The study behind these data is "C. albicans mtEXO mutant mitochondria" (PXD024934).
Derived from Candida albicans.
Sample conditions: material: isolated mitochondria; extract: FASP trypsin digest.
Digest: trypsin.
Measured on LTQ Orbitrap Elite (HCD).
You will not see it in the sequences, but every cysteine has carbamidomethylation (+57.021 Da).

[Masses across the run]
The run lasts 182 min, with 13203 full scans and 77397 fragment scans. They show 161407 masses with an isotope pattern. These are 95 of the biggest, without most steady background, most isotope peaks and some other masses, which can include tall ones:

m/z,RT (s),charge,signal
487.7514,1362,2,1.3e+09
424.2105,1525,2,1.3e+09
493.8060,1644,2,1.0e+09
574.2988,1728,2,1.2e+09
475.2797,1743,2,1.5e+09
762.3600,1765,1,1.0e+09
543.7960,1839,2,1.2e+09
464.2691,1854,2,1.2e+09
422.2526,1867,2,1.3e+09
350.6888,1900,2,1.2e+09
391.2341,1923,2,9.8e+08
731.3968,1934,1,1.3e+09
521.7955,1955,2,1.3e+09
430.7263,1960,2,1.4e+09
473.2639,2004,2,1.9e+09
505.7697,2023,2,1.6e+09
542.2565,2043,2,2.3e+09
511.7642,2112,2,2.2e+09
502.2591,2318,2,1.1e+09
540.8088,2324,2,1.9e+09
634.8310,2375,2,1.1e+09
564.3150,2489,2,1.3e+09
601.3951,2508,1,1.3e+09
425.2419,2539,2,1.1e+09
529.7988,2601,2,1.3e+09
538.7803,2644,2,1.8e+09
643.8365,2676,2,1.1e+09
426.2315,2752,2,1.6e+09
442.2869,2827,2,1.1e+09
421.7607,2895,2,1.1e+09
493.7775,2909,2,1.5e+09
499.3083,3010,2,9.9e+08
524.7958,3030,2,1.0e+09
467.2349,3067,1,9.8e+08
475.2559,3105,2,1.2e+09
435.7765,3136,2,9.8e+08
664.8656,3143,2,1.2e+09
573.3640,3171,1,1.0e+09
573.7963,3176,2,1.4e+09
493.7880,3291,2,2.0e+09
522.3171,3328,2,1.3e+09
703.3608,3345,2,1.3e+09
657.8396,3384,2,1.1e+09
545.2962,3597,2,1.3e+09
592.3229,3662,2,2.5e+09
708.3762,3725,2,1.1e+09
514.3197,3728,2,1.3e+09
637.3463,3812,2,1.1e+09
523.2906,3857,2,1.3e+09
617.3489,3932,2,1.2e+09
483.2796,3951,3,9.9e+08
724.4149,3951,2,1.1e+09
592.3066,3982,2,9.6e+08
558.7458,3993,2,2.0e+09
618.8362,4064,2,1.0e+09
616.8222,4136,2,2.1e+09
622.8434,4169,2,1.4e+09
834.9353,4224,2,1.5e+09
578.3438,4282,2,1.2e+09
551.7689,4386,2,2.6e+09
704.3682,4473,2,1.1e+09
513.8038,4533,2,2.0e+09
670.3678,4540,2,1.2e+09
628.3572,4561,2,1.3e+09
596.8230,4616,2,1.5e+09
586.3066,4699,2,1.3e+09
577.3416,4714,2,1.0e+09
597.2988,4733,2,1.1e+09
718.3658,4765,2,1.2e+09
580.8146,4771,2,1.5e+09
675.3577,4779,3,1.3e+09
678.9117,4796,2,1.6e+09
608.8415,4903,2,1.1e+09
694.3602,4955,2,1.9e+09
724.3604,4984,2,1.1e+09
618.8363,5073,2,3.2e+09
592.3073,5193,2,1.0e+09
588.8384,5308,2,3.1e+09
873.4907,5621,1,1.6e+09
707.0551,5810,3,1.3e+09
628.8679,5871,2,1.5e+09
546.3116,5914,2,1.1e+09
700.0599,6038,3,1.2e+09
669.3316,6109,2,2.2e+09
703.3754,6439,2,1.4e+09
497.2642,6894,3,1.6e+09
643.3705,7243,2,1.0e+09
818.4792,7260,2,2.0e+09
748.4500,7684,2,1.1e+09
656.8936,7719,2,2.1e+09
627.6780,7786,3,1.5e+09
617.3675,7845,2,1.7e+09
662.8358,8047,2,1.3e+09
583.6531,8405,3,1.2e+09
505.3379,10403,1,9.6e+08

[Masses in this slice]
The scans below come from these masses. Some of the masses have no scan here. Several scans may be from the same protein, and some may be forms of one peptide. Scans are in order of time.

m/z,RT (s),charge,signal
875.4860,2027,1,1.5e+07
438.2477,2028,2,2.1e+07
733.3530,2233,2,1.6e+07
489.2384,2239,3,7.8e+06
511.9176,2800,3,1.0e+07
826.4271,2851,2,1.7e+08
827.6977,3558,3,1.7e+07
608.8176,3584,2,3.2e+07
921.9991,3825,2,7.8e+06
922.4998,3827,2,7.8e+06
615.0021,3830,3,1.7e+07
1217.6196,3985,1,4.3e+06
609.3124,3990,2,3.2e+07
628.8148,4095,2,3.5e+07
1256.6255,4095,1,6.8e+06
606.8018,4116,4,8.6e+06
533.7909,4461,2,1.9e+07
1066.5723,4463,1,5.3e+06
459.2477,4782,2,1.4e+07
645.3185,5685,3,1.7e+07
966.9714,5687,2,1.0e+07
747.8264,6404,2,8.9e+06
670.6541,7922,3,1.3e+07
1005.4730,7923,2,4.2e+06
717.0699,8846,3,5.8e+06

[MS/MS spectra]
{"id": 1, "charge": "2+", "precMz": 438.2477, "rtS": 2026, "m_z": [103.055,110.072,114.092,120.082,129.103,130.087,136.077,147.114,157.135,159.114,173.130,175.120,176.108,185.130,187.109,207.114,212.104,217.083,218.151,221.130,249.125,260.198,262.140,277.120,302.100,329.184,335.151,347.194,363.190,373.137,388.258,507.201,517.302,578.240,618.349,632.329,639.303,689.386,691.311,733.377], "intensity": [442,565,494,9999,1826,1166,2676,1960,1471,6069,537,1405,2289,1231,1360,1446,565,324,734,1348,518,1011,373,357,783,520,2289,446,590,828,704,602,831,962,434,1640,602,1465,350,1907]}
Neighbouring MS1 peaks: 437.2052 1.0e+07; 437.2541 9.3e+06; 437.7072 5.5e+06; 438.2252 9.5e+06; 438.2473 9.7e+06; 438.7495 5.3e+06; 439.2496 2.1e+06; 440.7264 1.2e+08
Peptide call: SVASAIEAK
How sure: 99%
Protein: ATP-dependent 6-phosphofructokinase subunit beta (PFK2, O94200)
Peak assignments: y1-H2O 129.103 | y1-NH3 130.087 | y1 147.114 | a2 159.114 | b2 187.109 | y2 218.151 | y3-H2O 329.184 | y3 347.194 | y6 618.349 | y7 689.386

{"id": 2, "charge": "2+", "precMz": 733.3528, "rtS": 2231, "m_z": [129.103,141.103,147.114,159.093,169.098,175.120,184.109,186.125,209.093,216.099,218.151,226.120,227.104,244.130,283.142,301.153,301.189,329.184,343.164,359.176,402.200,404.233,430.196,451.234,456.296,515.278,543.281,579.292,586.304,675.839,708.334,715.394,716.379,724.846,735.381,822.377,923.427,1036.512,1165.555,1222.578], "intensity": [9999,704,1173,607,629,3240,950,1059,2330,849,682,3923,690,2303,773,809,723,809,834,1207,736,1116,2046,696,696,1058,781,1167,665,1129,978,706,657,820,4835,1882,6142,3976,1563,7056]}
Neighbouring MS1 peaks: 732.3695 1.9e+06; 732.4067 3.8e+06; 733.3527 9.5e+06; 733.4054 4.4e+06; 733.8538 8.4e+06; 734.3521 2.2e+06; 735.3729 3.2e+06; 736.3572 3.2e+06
Peptide call: DKGEITNEQFER
How sure: 99%
Protein: ATP-dependent 6-phosphofructokinase subunit beta (PFK2, O94200)
Peak assignments: y1 175.120 | int. KG 186.125 | int. TN 216.099 | b2-H2O 226.120 | b2-NH3 227.104 | b2 244.130 | b3-H2O 283.142 | b3 301.153 | int. ITN 329.184 | a4 402.200 | b4 430.196 | y3 451.234 | b5 543.281 | y4 579.292 | y11++ 675.839 | y5 708.334 | precursor-NH3++ 724.846 | y6 822.377 | y7 923.427 | y8 1036.512 | y9 1165.555 | y10 1222.578

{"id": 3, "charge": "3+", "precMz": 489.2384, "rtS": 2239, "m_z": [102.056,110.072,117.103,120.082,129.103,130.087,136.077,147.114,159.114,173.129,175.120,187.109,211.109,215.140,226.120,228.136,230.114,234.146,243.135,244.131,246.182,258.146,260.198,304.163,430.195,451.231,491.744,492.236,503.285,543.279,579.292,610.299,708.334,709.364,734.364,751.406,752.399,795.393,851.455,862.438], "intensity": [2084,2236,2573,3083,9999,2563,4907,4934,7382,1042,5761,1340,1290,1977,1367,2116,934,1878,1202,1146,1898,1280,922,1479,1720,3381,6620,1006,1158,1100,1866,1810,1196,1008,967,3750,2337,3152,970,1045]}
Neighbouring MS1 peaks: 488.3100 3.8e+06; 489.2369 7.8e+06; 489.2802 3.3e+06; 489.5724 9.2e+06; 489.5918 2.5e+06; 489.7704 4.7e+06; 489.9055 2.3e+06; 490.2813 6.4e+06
Same neutral mass as scan 2, in a different charge state and at about the same time. Recurring here: scan 2's b2, b4, b5, y1, y3, y4 and y5.
Peptide call: DKGEITNEQFER
How sure: 99%
Protein: ATP-dependent 6-phosphofructokinase subunit beta (PFK2, O94200)
Peak assignments: imm. E 102.056 | imm. F 120.082 | y1 175.120 | y3++ 226.120 | b2 244.131 | y2 304.163 | b4 430.195 | y3 451.231 | b5 543.279 | y4 579.292 | y5 708.334

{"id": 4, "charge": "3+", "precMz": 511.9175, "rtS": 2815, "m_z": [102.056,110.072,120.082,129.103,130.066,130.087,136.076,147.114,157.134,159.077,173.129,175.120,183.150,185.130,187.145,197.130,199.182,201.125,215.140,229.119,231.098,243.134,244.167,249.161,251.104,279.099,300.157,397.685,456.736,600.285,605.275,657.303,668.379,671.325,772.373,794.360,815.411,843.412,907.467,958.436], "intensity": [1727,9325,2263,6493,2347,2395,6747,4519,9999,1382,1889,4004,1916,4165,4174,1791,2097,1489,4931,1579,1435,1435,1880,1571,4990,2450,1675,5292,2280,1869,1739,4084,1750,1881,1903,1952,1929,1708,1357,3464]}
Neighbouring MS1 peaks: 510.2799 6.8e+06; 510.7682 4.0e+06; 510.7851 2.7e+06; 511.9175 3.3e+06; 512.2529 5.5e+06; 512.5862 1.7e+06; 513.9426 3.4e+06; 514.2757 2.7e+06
Peptide call: AIDYIDATANSHSR
How sure: 99%
Protein: ATP-dependent 6-phosphofructokinase subunit beta (PFK2, O94200)
Peak assignments: imm. H 110.072 | imm. Y 136.076 | a2 157.134 | y1 175.120 | b2 185.130 | b3 300.157 | y5 600.285 | y6 671.325 | y7 772.373 | y8 843.412 | y9 958.436

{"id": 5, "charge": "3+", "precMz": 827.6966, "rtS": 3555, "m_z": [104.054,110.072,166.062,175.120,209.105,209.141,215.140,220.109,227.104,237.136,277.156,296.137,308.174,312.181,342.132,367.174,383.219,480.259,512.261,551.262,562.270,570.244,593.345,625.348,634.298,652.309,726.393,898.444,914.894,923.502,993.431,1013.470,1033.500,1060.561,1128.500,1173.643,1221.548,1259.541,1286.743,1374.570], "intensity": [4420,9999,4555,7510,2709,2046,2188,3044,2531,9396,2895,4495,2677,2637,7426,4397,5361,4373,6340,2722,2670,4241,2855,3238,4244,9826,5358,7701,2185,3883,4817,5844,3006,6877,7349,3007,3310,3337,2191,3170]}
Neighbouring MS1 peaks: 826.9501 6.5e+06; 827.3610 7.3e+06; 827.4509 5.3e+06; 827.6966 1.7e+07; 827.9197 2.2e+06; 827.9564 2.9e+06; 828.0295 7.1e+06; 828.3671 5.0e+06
Peptide call: VHADQTPEDLDMDDGDTIEAHR picked at isotope +1
How sure: 99%
Protein: SUMO family protein (SMT3, Q59W54)
Peak assignments: imm. M 104.054 | imm. H 110.072 | y1 175.120 | int. HA 209.105 | a2 209.141 | int. TI 215.140 | int. PE 227.104 | b2 237.136 | b3 308.174 | y2 312.181 | int. PED 342.132 | y3 383.219 | y4 512.261 | b5 551.262 | int. PEDLD 570.244 | y5 625.348 | b6-H2O 634.298 | b6 652.309 | y6 726.393 | y8 898.444 | y16++ 914.894 | b9 993.431 | y9 1013.470 | y10 1128.500 | b11 1221.548 | y11 1259.541 | y12 1374.570

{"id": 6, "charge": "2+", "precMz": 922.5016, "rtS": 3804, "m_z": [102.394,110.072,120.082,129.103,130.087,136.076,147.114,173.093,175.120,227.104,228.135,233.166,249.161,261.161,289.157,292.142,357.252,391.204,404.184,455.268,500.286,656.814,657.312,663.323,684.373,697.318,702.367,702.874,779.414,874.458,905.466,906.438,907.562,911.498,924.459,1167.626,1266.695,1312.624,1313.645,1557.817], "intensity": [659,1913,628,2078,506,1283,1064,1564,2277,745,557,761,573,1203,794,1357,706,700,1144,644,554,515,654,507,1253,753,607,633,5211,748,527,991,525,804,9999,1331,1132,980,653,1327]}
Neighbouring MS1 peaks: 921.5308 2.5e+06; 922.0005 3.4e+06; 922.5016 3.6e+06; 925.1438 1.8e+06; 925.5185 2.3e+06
Peptide call: TAIPGHVQQGGLPSPIDR picked at isotope +1
How sure: 99%
Protein: ATP-dependent 6-phosphofructokinase subunit beta (PFK2, O94200)
Peak assignments: imm. H 110.072 | b2 173.093 | y1 175.120 | int. GGL 228.135 | int. PGH 292.142 | y4 500.286 | y6 684.373 | y15++ 779.414 | y9 911.498 | y11 1167.626 | y12 1266.695 | y15 1557.817

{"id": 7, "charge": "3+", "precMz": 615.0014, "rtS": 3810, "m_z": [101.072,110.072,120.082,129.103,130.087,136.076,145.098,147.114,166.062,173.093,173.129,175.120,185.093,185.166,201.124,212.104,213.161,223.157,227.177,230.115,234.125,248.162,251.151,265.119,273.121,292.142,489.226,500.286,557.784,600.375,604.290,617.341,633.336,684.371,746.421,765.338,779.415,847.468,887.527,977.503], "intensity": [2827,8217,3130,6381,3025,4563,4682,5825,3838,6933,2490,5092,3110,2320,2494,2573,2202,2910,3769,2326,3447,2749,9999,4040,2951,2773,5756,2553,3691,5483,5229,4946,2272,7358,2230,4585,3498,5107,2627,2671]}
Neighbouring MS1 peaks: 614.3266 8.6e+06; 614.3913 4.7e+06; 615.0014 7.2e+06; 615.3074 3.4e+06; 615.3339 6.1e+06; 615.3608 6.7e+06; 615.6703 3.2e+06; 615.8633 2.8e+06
Peptide call: TAIPGHVQQGGLPSPIDR
How sure: 90%
Protein: ATP-dependent 6-phosphofructokinase subunit beta (PFK2, O94200)
Peak assignments: imm. Q 101.072 | imm. H 110.072 | a2 145.098 | b2 173.093 | y1 175.120 | y2-NH3 273.121 | int. PGH 292.142 | y4 500.286 | y6 684.371 | y15++ 779.415

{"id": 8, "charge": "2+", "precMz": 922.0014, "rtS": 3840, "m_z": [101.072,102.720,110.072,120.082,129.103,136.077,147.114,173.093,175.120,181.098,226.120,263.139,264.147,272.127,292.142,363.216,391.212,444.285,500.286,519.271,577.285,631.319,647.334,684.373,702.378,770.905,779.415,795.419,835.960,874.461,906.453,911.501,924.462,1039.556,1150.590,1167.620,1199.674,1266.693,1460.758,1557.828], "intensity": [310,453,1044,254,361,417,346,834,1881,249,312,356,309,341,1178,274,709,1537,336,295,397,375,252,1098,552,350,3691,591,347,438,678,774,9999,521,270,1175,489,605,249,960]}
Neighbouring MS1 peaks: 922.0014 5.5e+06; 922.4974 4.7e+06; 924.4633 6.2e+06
Same neutral mass as scan 7, in a different charge state. The peaks in common include scan 7's b2, y1, y4, y6 and y15++.
Peptide call: TAIPGHVQQGGLPSPIDR
How sure: 99%
Protein: ATP-dependent 6-phosphofructokinase subunit beta (PFK2, O94200)
Peak assignments: imm. Q 101.072 | imm. H 110.072 | b2 173.093 | y1 175.120 | int. PGH 292.142 | int. PGHV 391.212 | y4 500.286 | int. PGHVQ 519.271 | int. PGHVQQ 647.334 | y6 684.373 | y13++ 702.378 | y15-NH3++ 770.905 | y15++ 779.415 | y16++ 835.960 | y9 911.501 | y10 1039.556 | y11-NH3 1150.590 | y11 1167.620 | y12 1266.693 | y14 1460.758 | y15 1557.828

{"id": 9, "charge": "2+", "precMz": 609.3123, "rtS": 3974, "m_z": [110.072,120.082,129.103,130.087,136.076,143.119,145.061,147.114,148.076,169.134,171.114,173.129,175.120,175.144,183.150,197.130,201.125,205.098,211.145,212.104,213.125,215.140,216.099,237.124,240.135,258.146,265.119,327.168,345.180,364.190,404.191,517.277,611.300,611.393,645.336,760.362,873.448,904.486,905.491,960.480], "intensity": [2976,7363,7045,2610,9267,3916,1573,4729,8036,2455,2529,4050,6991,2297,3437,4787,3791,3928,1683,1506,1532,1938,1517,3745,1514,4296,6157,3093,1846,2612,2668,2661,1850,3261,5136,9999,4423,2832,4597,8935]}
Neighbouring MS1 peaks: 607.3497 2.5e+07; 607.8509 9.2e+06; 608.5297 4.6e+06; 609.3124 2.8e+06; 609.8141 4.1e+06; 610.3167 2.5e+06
Peptide call: SGLSLDQINDR
How sure: 99%
Protein: a variant or close relative of ATP-dependent 6-phosphofructokinase subunit beta (PFK2, O94200)
Peak assignments: b2 145.061 | y1 175.120 | b3-H2O 240.135 | b3 258.146 | b4-H2O 327.168 | b4 345.180 | y3 404.191 | y4 517.277 | y5 645.336 | y6 760.362 | y7 873.448 | y8 960.480

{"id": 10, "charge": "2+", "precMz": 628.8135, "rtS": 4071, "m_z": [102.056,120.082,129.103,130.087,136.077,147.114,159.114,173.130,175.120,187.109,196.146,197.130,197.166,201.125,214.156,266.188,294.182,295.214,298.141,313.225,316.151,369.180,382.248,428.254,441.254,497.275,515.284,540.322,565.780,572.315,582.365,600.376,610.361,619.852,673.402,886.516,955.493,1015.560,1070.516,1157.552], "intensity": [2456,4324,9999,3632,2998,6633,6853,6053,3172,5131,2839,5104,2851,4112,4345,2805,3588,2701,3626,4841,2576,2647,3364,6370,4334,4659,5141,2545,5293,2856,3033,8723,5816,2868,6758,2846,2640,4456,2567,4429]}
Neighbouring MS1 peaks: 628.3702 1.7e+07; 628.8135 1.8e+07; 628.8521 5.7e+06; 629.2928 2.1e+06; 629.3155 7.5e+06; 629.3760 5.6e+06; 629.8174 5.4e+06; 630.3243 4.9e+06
Peptide call: VSDGTQEVFFK
How sure: 99%
Protein: SUMO family protein (SMT3, Q59W54)
Peak assignments: imm. E 102.056 | imm. F 120.082 | y1-H2O 129.103 | y1-NH3 130.087 | y1 147.114 | a2 159.114 | b2 187.109 | y2 294.182 | y3 441.254 | y4 540.322 | y8 955.493 | y9 1070.516 | y10 1157.552

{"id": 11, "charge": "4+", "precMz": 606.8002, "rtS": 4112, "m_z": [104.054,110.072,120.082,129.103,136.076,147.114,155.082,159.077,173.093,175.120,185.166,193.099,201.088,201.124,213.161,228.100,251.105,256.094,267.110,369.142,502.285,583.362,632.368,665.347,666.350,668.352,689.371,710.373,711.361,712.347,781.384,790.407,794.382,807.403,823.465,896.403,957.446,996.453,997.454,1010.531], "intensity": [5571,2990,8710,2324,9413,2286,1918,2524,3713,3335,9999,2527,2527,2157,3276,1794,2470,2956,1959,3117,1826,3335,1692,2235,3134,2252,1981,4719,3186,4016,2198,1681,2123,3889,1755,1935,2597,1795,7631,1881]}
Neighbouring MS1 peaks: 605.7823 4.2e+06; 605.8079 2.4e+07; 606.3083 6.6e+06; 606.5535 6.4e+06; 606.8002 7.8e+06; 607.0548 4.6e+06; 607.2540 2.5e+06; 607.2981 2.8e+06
Peptide call: EHLANFMAMNTANHEKPTLPR picked at isotope +2
How sure: 65%
Runners-up: EHLAN[Deamidated]FMAMNTANHEKPTLPR picked at isotope +1 (5%)
Protein: ATP-dependent 6-phosphofructokinase subunit beta (PFK2, O94200), if the peptide is right
Peak assignments for the leading candidate: imm. M 104.054 | imm. H 110.072 | imm. F 120.082 | y1 175.120 | b2 267.110 | y5 583.362 | y12++ 689.371 | b6 712.347 | y14++ 790.407

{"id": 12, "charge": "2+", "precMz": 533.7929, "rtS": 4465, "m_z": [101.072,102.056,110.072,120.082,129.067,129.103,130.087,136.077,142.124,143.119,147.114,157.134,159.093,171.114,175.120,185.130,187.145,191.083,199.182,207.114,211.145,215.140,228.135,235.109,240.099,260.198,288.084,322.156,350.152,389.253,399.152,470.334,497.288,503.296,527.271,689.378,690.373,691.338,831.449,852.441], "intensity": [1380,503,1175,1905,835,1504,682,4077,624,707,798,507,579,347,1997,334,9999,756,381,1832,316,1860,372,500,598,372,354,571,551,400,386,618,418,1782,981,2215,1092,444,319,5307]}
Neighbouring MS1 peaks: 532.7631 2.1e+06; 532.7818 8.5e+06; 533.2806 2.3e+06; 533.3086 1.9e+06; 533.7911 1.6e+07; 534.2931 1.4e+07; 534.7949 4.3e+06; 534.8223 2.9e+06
Peptide call: TIYWNTIR
How sure: 99%
Protein: ATP-dependent 6-phosphofructokinase subunit beta (PFK2, O94200)
Peak assignments: imm. Y 136.077 | imm. W 159.093 | y1 175.120 | a2 187.145 | b2 215.140 | int. YW-CO 322.156 | int. YW 350.152 | y3 389.253 | y4 503.296 | y5 689.378 | y6 852.441

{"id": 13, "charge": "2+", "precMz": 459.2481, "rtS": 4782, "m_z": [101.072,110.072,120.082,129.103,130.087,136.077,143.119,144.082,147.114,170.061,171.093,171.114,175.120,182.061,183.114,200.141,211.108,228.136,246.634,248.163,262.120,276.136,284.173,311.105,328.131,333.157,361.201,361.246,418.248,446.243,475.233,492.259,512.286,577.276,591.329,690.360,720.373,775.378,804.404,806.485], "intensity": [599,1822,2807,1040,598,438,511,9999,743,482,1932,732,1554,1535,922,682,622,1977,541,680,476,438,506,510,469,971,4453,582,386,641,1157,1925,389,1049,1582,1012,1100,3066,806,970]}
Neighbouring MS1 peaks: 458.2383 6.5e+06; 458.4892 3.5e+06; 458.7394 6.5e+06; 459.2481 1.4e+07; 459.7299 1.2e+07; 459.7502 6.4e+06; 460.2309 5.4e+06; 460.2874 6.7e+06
Peptide call: LNITDWR
How sure: 99%
Protein: a variant or close relative of ATP-dependent 6-phosphofructokinase subunit beta (PFK2, O94200)
Peak assignments: y1 175.120 | a2 200.141 | b2-NH3 211.108 | b2 228.136 | y2 361.201 | y4 577.276 | y5 690.360 | y6 804.404

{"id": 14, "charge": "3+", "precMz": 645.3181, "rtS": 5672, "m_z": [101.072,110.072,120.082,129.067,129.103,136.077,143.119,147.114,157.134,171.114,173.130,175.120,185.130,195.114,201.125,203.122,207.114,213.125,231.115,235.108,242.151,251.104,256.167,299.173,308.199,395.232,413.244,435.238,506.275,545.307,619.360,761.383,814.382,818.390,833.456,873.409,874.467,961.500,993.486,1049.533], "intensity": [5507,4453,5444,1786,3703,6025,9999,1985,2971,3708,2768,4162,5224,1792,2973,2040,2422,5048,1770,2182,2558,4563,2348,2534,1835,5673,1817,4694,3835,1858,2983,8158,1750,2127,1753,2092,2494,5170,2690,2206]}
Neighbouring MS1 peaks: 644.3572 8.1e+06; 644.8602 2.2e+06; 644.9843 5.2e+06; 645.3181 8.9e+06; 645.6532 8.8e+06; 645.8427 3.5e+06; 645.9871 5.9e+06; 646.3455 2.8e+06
Peptide call: AVQFIEDHCDVLAPYR picked at isotope +1
How sure: 99%
Protein: ATP-dependent 6-phosphofructokinase subunit beta (PFK2, O94200)
Peak assignments: imm. Q 101.072 | imm. H 110.072 | imm. F 120.082 | imm. Y 136.077 | a2 143.119 | b2 171.114 | y1 175.120 | b3 299.173 | y3 435.238 | y4 506.275 | y5 619.360 | y7 833.456 | y14-NH3++ 873.409 | y8 993.486

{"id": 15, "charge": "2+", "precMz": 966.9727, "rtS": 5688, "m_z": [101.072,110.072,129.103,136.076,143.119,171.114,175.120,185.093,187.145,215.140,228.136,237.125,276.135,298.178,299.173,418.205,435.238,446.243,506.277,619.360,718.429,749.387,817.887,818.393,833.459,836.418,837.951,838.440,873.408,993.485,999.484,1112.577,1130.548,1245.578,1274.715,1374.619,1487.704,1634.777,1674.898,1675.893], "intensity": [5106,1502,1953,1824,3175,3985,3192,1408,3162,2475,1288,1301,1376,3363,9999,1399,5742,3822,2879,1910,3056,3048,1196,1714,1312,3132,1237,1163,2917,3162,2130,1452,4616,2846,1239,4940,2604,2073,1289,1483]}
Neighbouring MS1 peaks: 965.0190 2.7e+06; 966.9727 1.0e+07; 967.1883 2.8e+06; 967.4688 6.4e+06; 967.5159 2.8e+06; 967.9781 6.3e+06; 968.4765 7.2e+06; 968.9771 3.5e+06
Peptide call: AVQFIEDHCDVLAPYR
How sure: 99%
Protein: ATP-dependent 6-phosphofructokinase subunit beta (PFK2, O94200)
Peak assignments: imm. Q 101.072 | imm. H 110.072 | imm. Y 136.076 | a2 143.119 | b2 171.114 | y1 175.120 | int. VQ 228.136 | int. QF 276.135 | b3 299.173 | y3 435.238 | b4 446.243 | y4 506.277 | y5 619.360 | y6 718.429 | y13++ 817.887 | y13++ isotope 818.393 | y7 833.459 | y14-NH3++ 873.408 | y8 993.485 | y9 1130.548 | y10 1245.578 | y11 1374.619 | y12 1487.704 | y13 1634.777

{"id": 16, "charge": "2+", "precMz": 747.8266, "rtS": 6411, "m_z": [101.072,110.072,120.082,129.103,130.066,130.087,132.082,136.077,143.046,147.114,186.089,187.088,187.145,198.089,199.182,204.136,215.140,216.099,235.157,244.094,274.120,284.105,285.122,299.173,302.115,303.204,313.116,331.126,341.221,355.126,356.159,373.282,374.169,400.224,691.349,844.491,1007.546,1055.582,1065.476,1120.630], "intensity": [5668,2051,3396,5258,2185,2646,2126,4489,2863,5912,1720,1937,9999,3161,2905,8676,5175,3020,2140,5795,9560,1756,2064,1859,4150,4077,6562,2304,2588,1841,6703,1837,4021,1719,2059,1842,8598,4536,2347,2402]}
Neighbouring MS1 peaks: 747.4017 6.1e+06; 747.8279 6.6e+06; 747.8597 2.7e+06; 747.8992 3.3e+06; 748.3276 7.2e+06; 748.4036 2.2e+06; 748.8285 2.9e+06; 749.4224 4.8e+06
Peptide call: DWQDQMCDIVGK
How sure: 99%
Protein: ATP-dependent 6-phosphofructokinase subunit beta (PFK2, O94200)
Peak assignments: imm. Q 101.072 | y1-H2O 129.103 | y1-NH3 130.087 | y1 147.114 | y2 204.136 | a2 274.120 | b2-H2O 284.105 | b2 302.115 | y3 303.204 | y6 691.349 | y9 1065.476
Probable second peptide in the scan: ASNTIYENLDLIK, 2+, precursor 747.40. Ions: y3 373.282 | b4 374.169 | y8 1007.546 | y9 1120.630

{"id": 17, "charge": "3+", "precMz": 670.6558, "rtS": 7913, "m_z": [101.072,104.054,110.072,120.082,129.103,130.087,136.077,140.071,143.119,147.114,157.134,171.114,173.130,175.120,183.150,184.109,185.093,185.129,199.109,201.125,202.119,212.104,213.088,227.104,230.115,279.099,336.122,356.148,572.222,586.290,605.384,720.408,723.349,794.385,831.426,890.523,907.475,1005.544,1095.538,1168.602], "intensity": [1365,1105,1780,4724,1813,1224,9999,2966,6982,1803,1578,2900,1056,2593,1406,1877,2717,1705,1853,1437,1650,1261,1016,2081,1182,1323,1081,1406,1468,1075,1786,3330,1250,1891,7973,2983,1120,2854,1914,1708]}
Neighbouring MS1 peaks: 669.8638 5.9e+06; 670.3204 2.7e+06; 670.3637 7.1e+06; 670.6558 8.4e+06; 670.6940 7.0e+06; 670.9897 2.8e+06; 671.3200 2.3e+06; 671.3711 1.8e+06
Peptide call: QTPEETDIGMIAHYFEK picked at isotope +1
How sure: 90%
Protein: ATP-dependent 6-phosphofructokinase subunit beta (PFK2, O94200)
Peak assignments: a1 101.072 | imm. M 104.054 | imm. H 110.072 | imm. F 120.082 | y1-H2O 129.103 | y1-NH3 130.087 | imm. Y 136.077 | y1 147.114 | a2 202.119 | b2-H2O 212.104 | b2-NH3 213.088 | b2 230.115 | int. PEE 356.148 | int. PEETD 572.222 | y4 586.290 | y5 723.349 | y6 794.385 | y7 907.475 | y9 1095.538

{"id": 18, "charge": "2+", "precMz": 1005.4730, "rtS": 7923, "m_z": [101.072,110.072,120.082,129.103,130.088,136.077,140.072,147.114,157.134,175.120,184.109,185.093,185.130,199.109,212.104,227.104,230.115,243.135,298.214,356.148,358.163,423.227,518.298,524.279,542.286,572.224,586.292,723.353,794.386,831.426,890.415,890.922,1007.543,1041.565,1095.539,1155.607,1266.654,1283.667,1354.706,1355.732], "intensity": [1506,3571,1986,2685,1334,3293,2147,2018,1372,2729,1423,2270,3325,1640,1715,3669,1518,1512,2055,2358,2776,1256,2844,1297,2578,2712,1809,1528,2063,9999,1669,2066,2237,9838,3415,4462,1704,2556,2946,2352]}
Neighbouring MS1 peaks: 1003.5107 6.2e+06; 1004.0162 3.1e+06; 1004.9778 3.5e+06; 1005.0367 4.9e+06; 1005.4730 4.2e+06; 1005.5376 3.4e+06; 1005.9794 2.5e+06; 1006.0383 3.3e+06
Peptide call: QTPEETDIGMIAHYFEK picked at isotope +1
How sure: 90%
Protein: ATP-dependent 6-phosphofructokinase subunit beta (PFK2, O94200)
Peak assignments: a1 101.072 | imm. H 110.072 | imm. F 120.082 | y1-H2O 129.103 | y1-NH3 130.088 | imm. Y 136.077 | y1 147.114 | b2-H2O 212.104 | b2 230.115 | int. PEE 356.148 | y3 423.227 | int. PEETD 572.224 | y4 586.292 | y5 723.353 | y6 794.386 | y15++ 890.415 | y15++ isotope 890.922 | y9 1095.539

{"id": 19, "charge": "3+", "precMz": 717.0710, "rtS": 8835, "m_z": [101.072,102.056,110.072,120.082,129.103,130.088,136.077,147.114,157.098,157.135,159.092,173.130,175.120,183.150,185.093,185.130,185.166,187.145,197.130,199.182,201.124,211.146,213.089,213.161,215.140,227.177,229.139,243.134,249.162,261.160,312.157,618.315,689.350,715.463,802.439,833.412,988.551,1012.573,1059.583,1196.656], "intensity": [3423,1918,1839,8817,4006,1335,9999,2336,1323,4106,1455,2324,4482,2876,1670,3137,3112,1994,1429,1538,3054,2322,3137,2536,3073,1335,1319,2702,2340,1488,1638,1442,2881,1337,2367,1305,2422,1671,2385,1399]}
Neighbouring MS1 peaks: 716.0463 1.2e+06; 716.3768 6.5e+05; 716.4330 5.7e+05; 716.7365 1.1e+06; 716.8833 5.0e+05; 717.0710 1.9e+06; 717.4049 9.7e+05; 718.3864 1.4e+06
Peptide call: AILELTPDVPSPLIAIDENK picked at isotope +1
How sure: 90%
Protein: ATP-dependent 6-phosphofructokinase subunit beta (PFK2, O94200)
Peak assignments: imm. E 102.056 | y1-H2O 129.103 | y1-NH3 130.088 | y1 147.114 | a2 157.135 | b2 185.130 | y2 261.160 | int. PDV 312.157 | y5 618.315 | y6 689.350 | y7 802.439 | y9 1012.573 | y11 1196.656

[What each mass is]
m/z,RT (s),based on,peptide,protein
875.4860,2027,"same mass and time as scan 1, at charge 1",SVASAIEAK,PFK2
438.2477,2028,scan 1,SVASAIEAK,PFK2
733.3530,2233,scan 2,DKGEITNEQFER,PFK2
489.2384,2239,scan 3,DKGEITNEQFER,PFK2
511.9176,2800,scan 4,AIDYIDATANSHSR,PFK2
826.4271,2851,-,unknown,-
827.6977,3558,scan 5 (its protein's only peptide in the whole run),VHADQTPEDLDMDDGDTIEAHR picked at isotope +1,SMT3 (rests on one peptide)
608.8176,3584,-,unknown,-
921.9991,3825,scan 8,TAIPGHVQQGGLPSPIDR,PFK2
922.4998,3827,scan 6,TAIPGHVQQGGLPSPIDR picked at isotope +1,PFK2
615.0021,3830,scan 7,TAIPGHVQQGGLPSPIDR,PFK2
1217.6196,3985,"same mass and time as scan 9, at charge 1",SGLSLDQINDR,a variant or close relative of PFK2
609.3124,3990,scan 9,SGLSLDQINDR,a variant or close relative of PFK2
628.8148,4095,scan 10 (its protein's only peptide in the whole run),VSDGTQEVFFK,SMT3 (rests on one peptide)
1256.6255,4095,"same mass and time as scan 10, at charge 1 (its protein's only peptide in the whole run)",VSDGTQEVFFK,SMT3 (rests on one peptide)
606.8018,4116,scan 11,EHLANFMAMNTANHEKPTLPR picked at isotope +2 (uncertain),"PFK2, if the peptide is right"
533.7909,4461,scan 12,TIYWNTIR,PFK2
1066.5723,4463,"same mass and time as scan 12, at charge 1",TIYWNTIR,PFK2
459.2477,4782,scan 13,LNITDWR,a variant or close relative of PFK2
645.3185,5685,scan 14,AVQFIEDHCDVLAPYR picked at isotope +1,PFK2
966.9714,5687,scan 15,AVQFIEDHCDVLAPYR,PFK2
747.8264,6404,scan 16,DWQDQMCDIVGK,PFK2
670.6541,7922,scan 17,QTPEETDIGMIAHYFEK picked at isotope +1,PFK2
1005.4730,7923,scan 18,QTPEETDIGMIAHYFEK picked at isotope +1,PFK2
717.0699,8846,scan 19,AILELTPDVPSPLIAIDENK picked at isotope +1,PFK2

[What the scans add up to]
- Scans 1, 2, 3, 4, 6, 7, 8, 9, 12, 13, 14, 15, 16, 17, 18 and 19: 11 peptides of ATP-dependent 6-phosphofructokinase subunit beta (PFK2, O94200) or of its close relatives. Scan 11 may belong here too.
- Scans 5 and 10: 2 peptides of SUMO family protein (SMT3, Q59W54). These scans cover residues 30-40 and 74-95 of its 102 residues.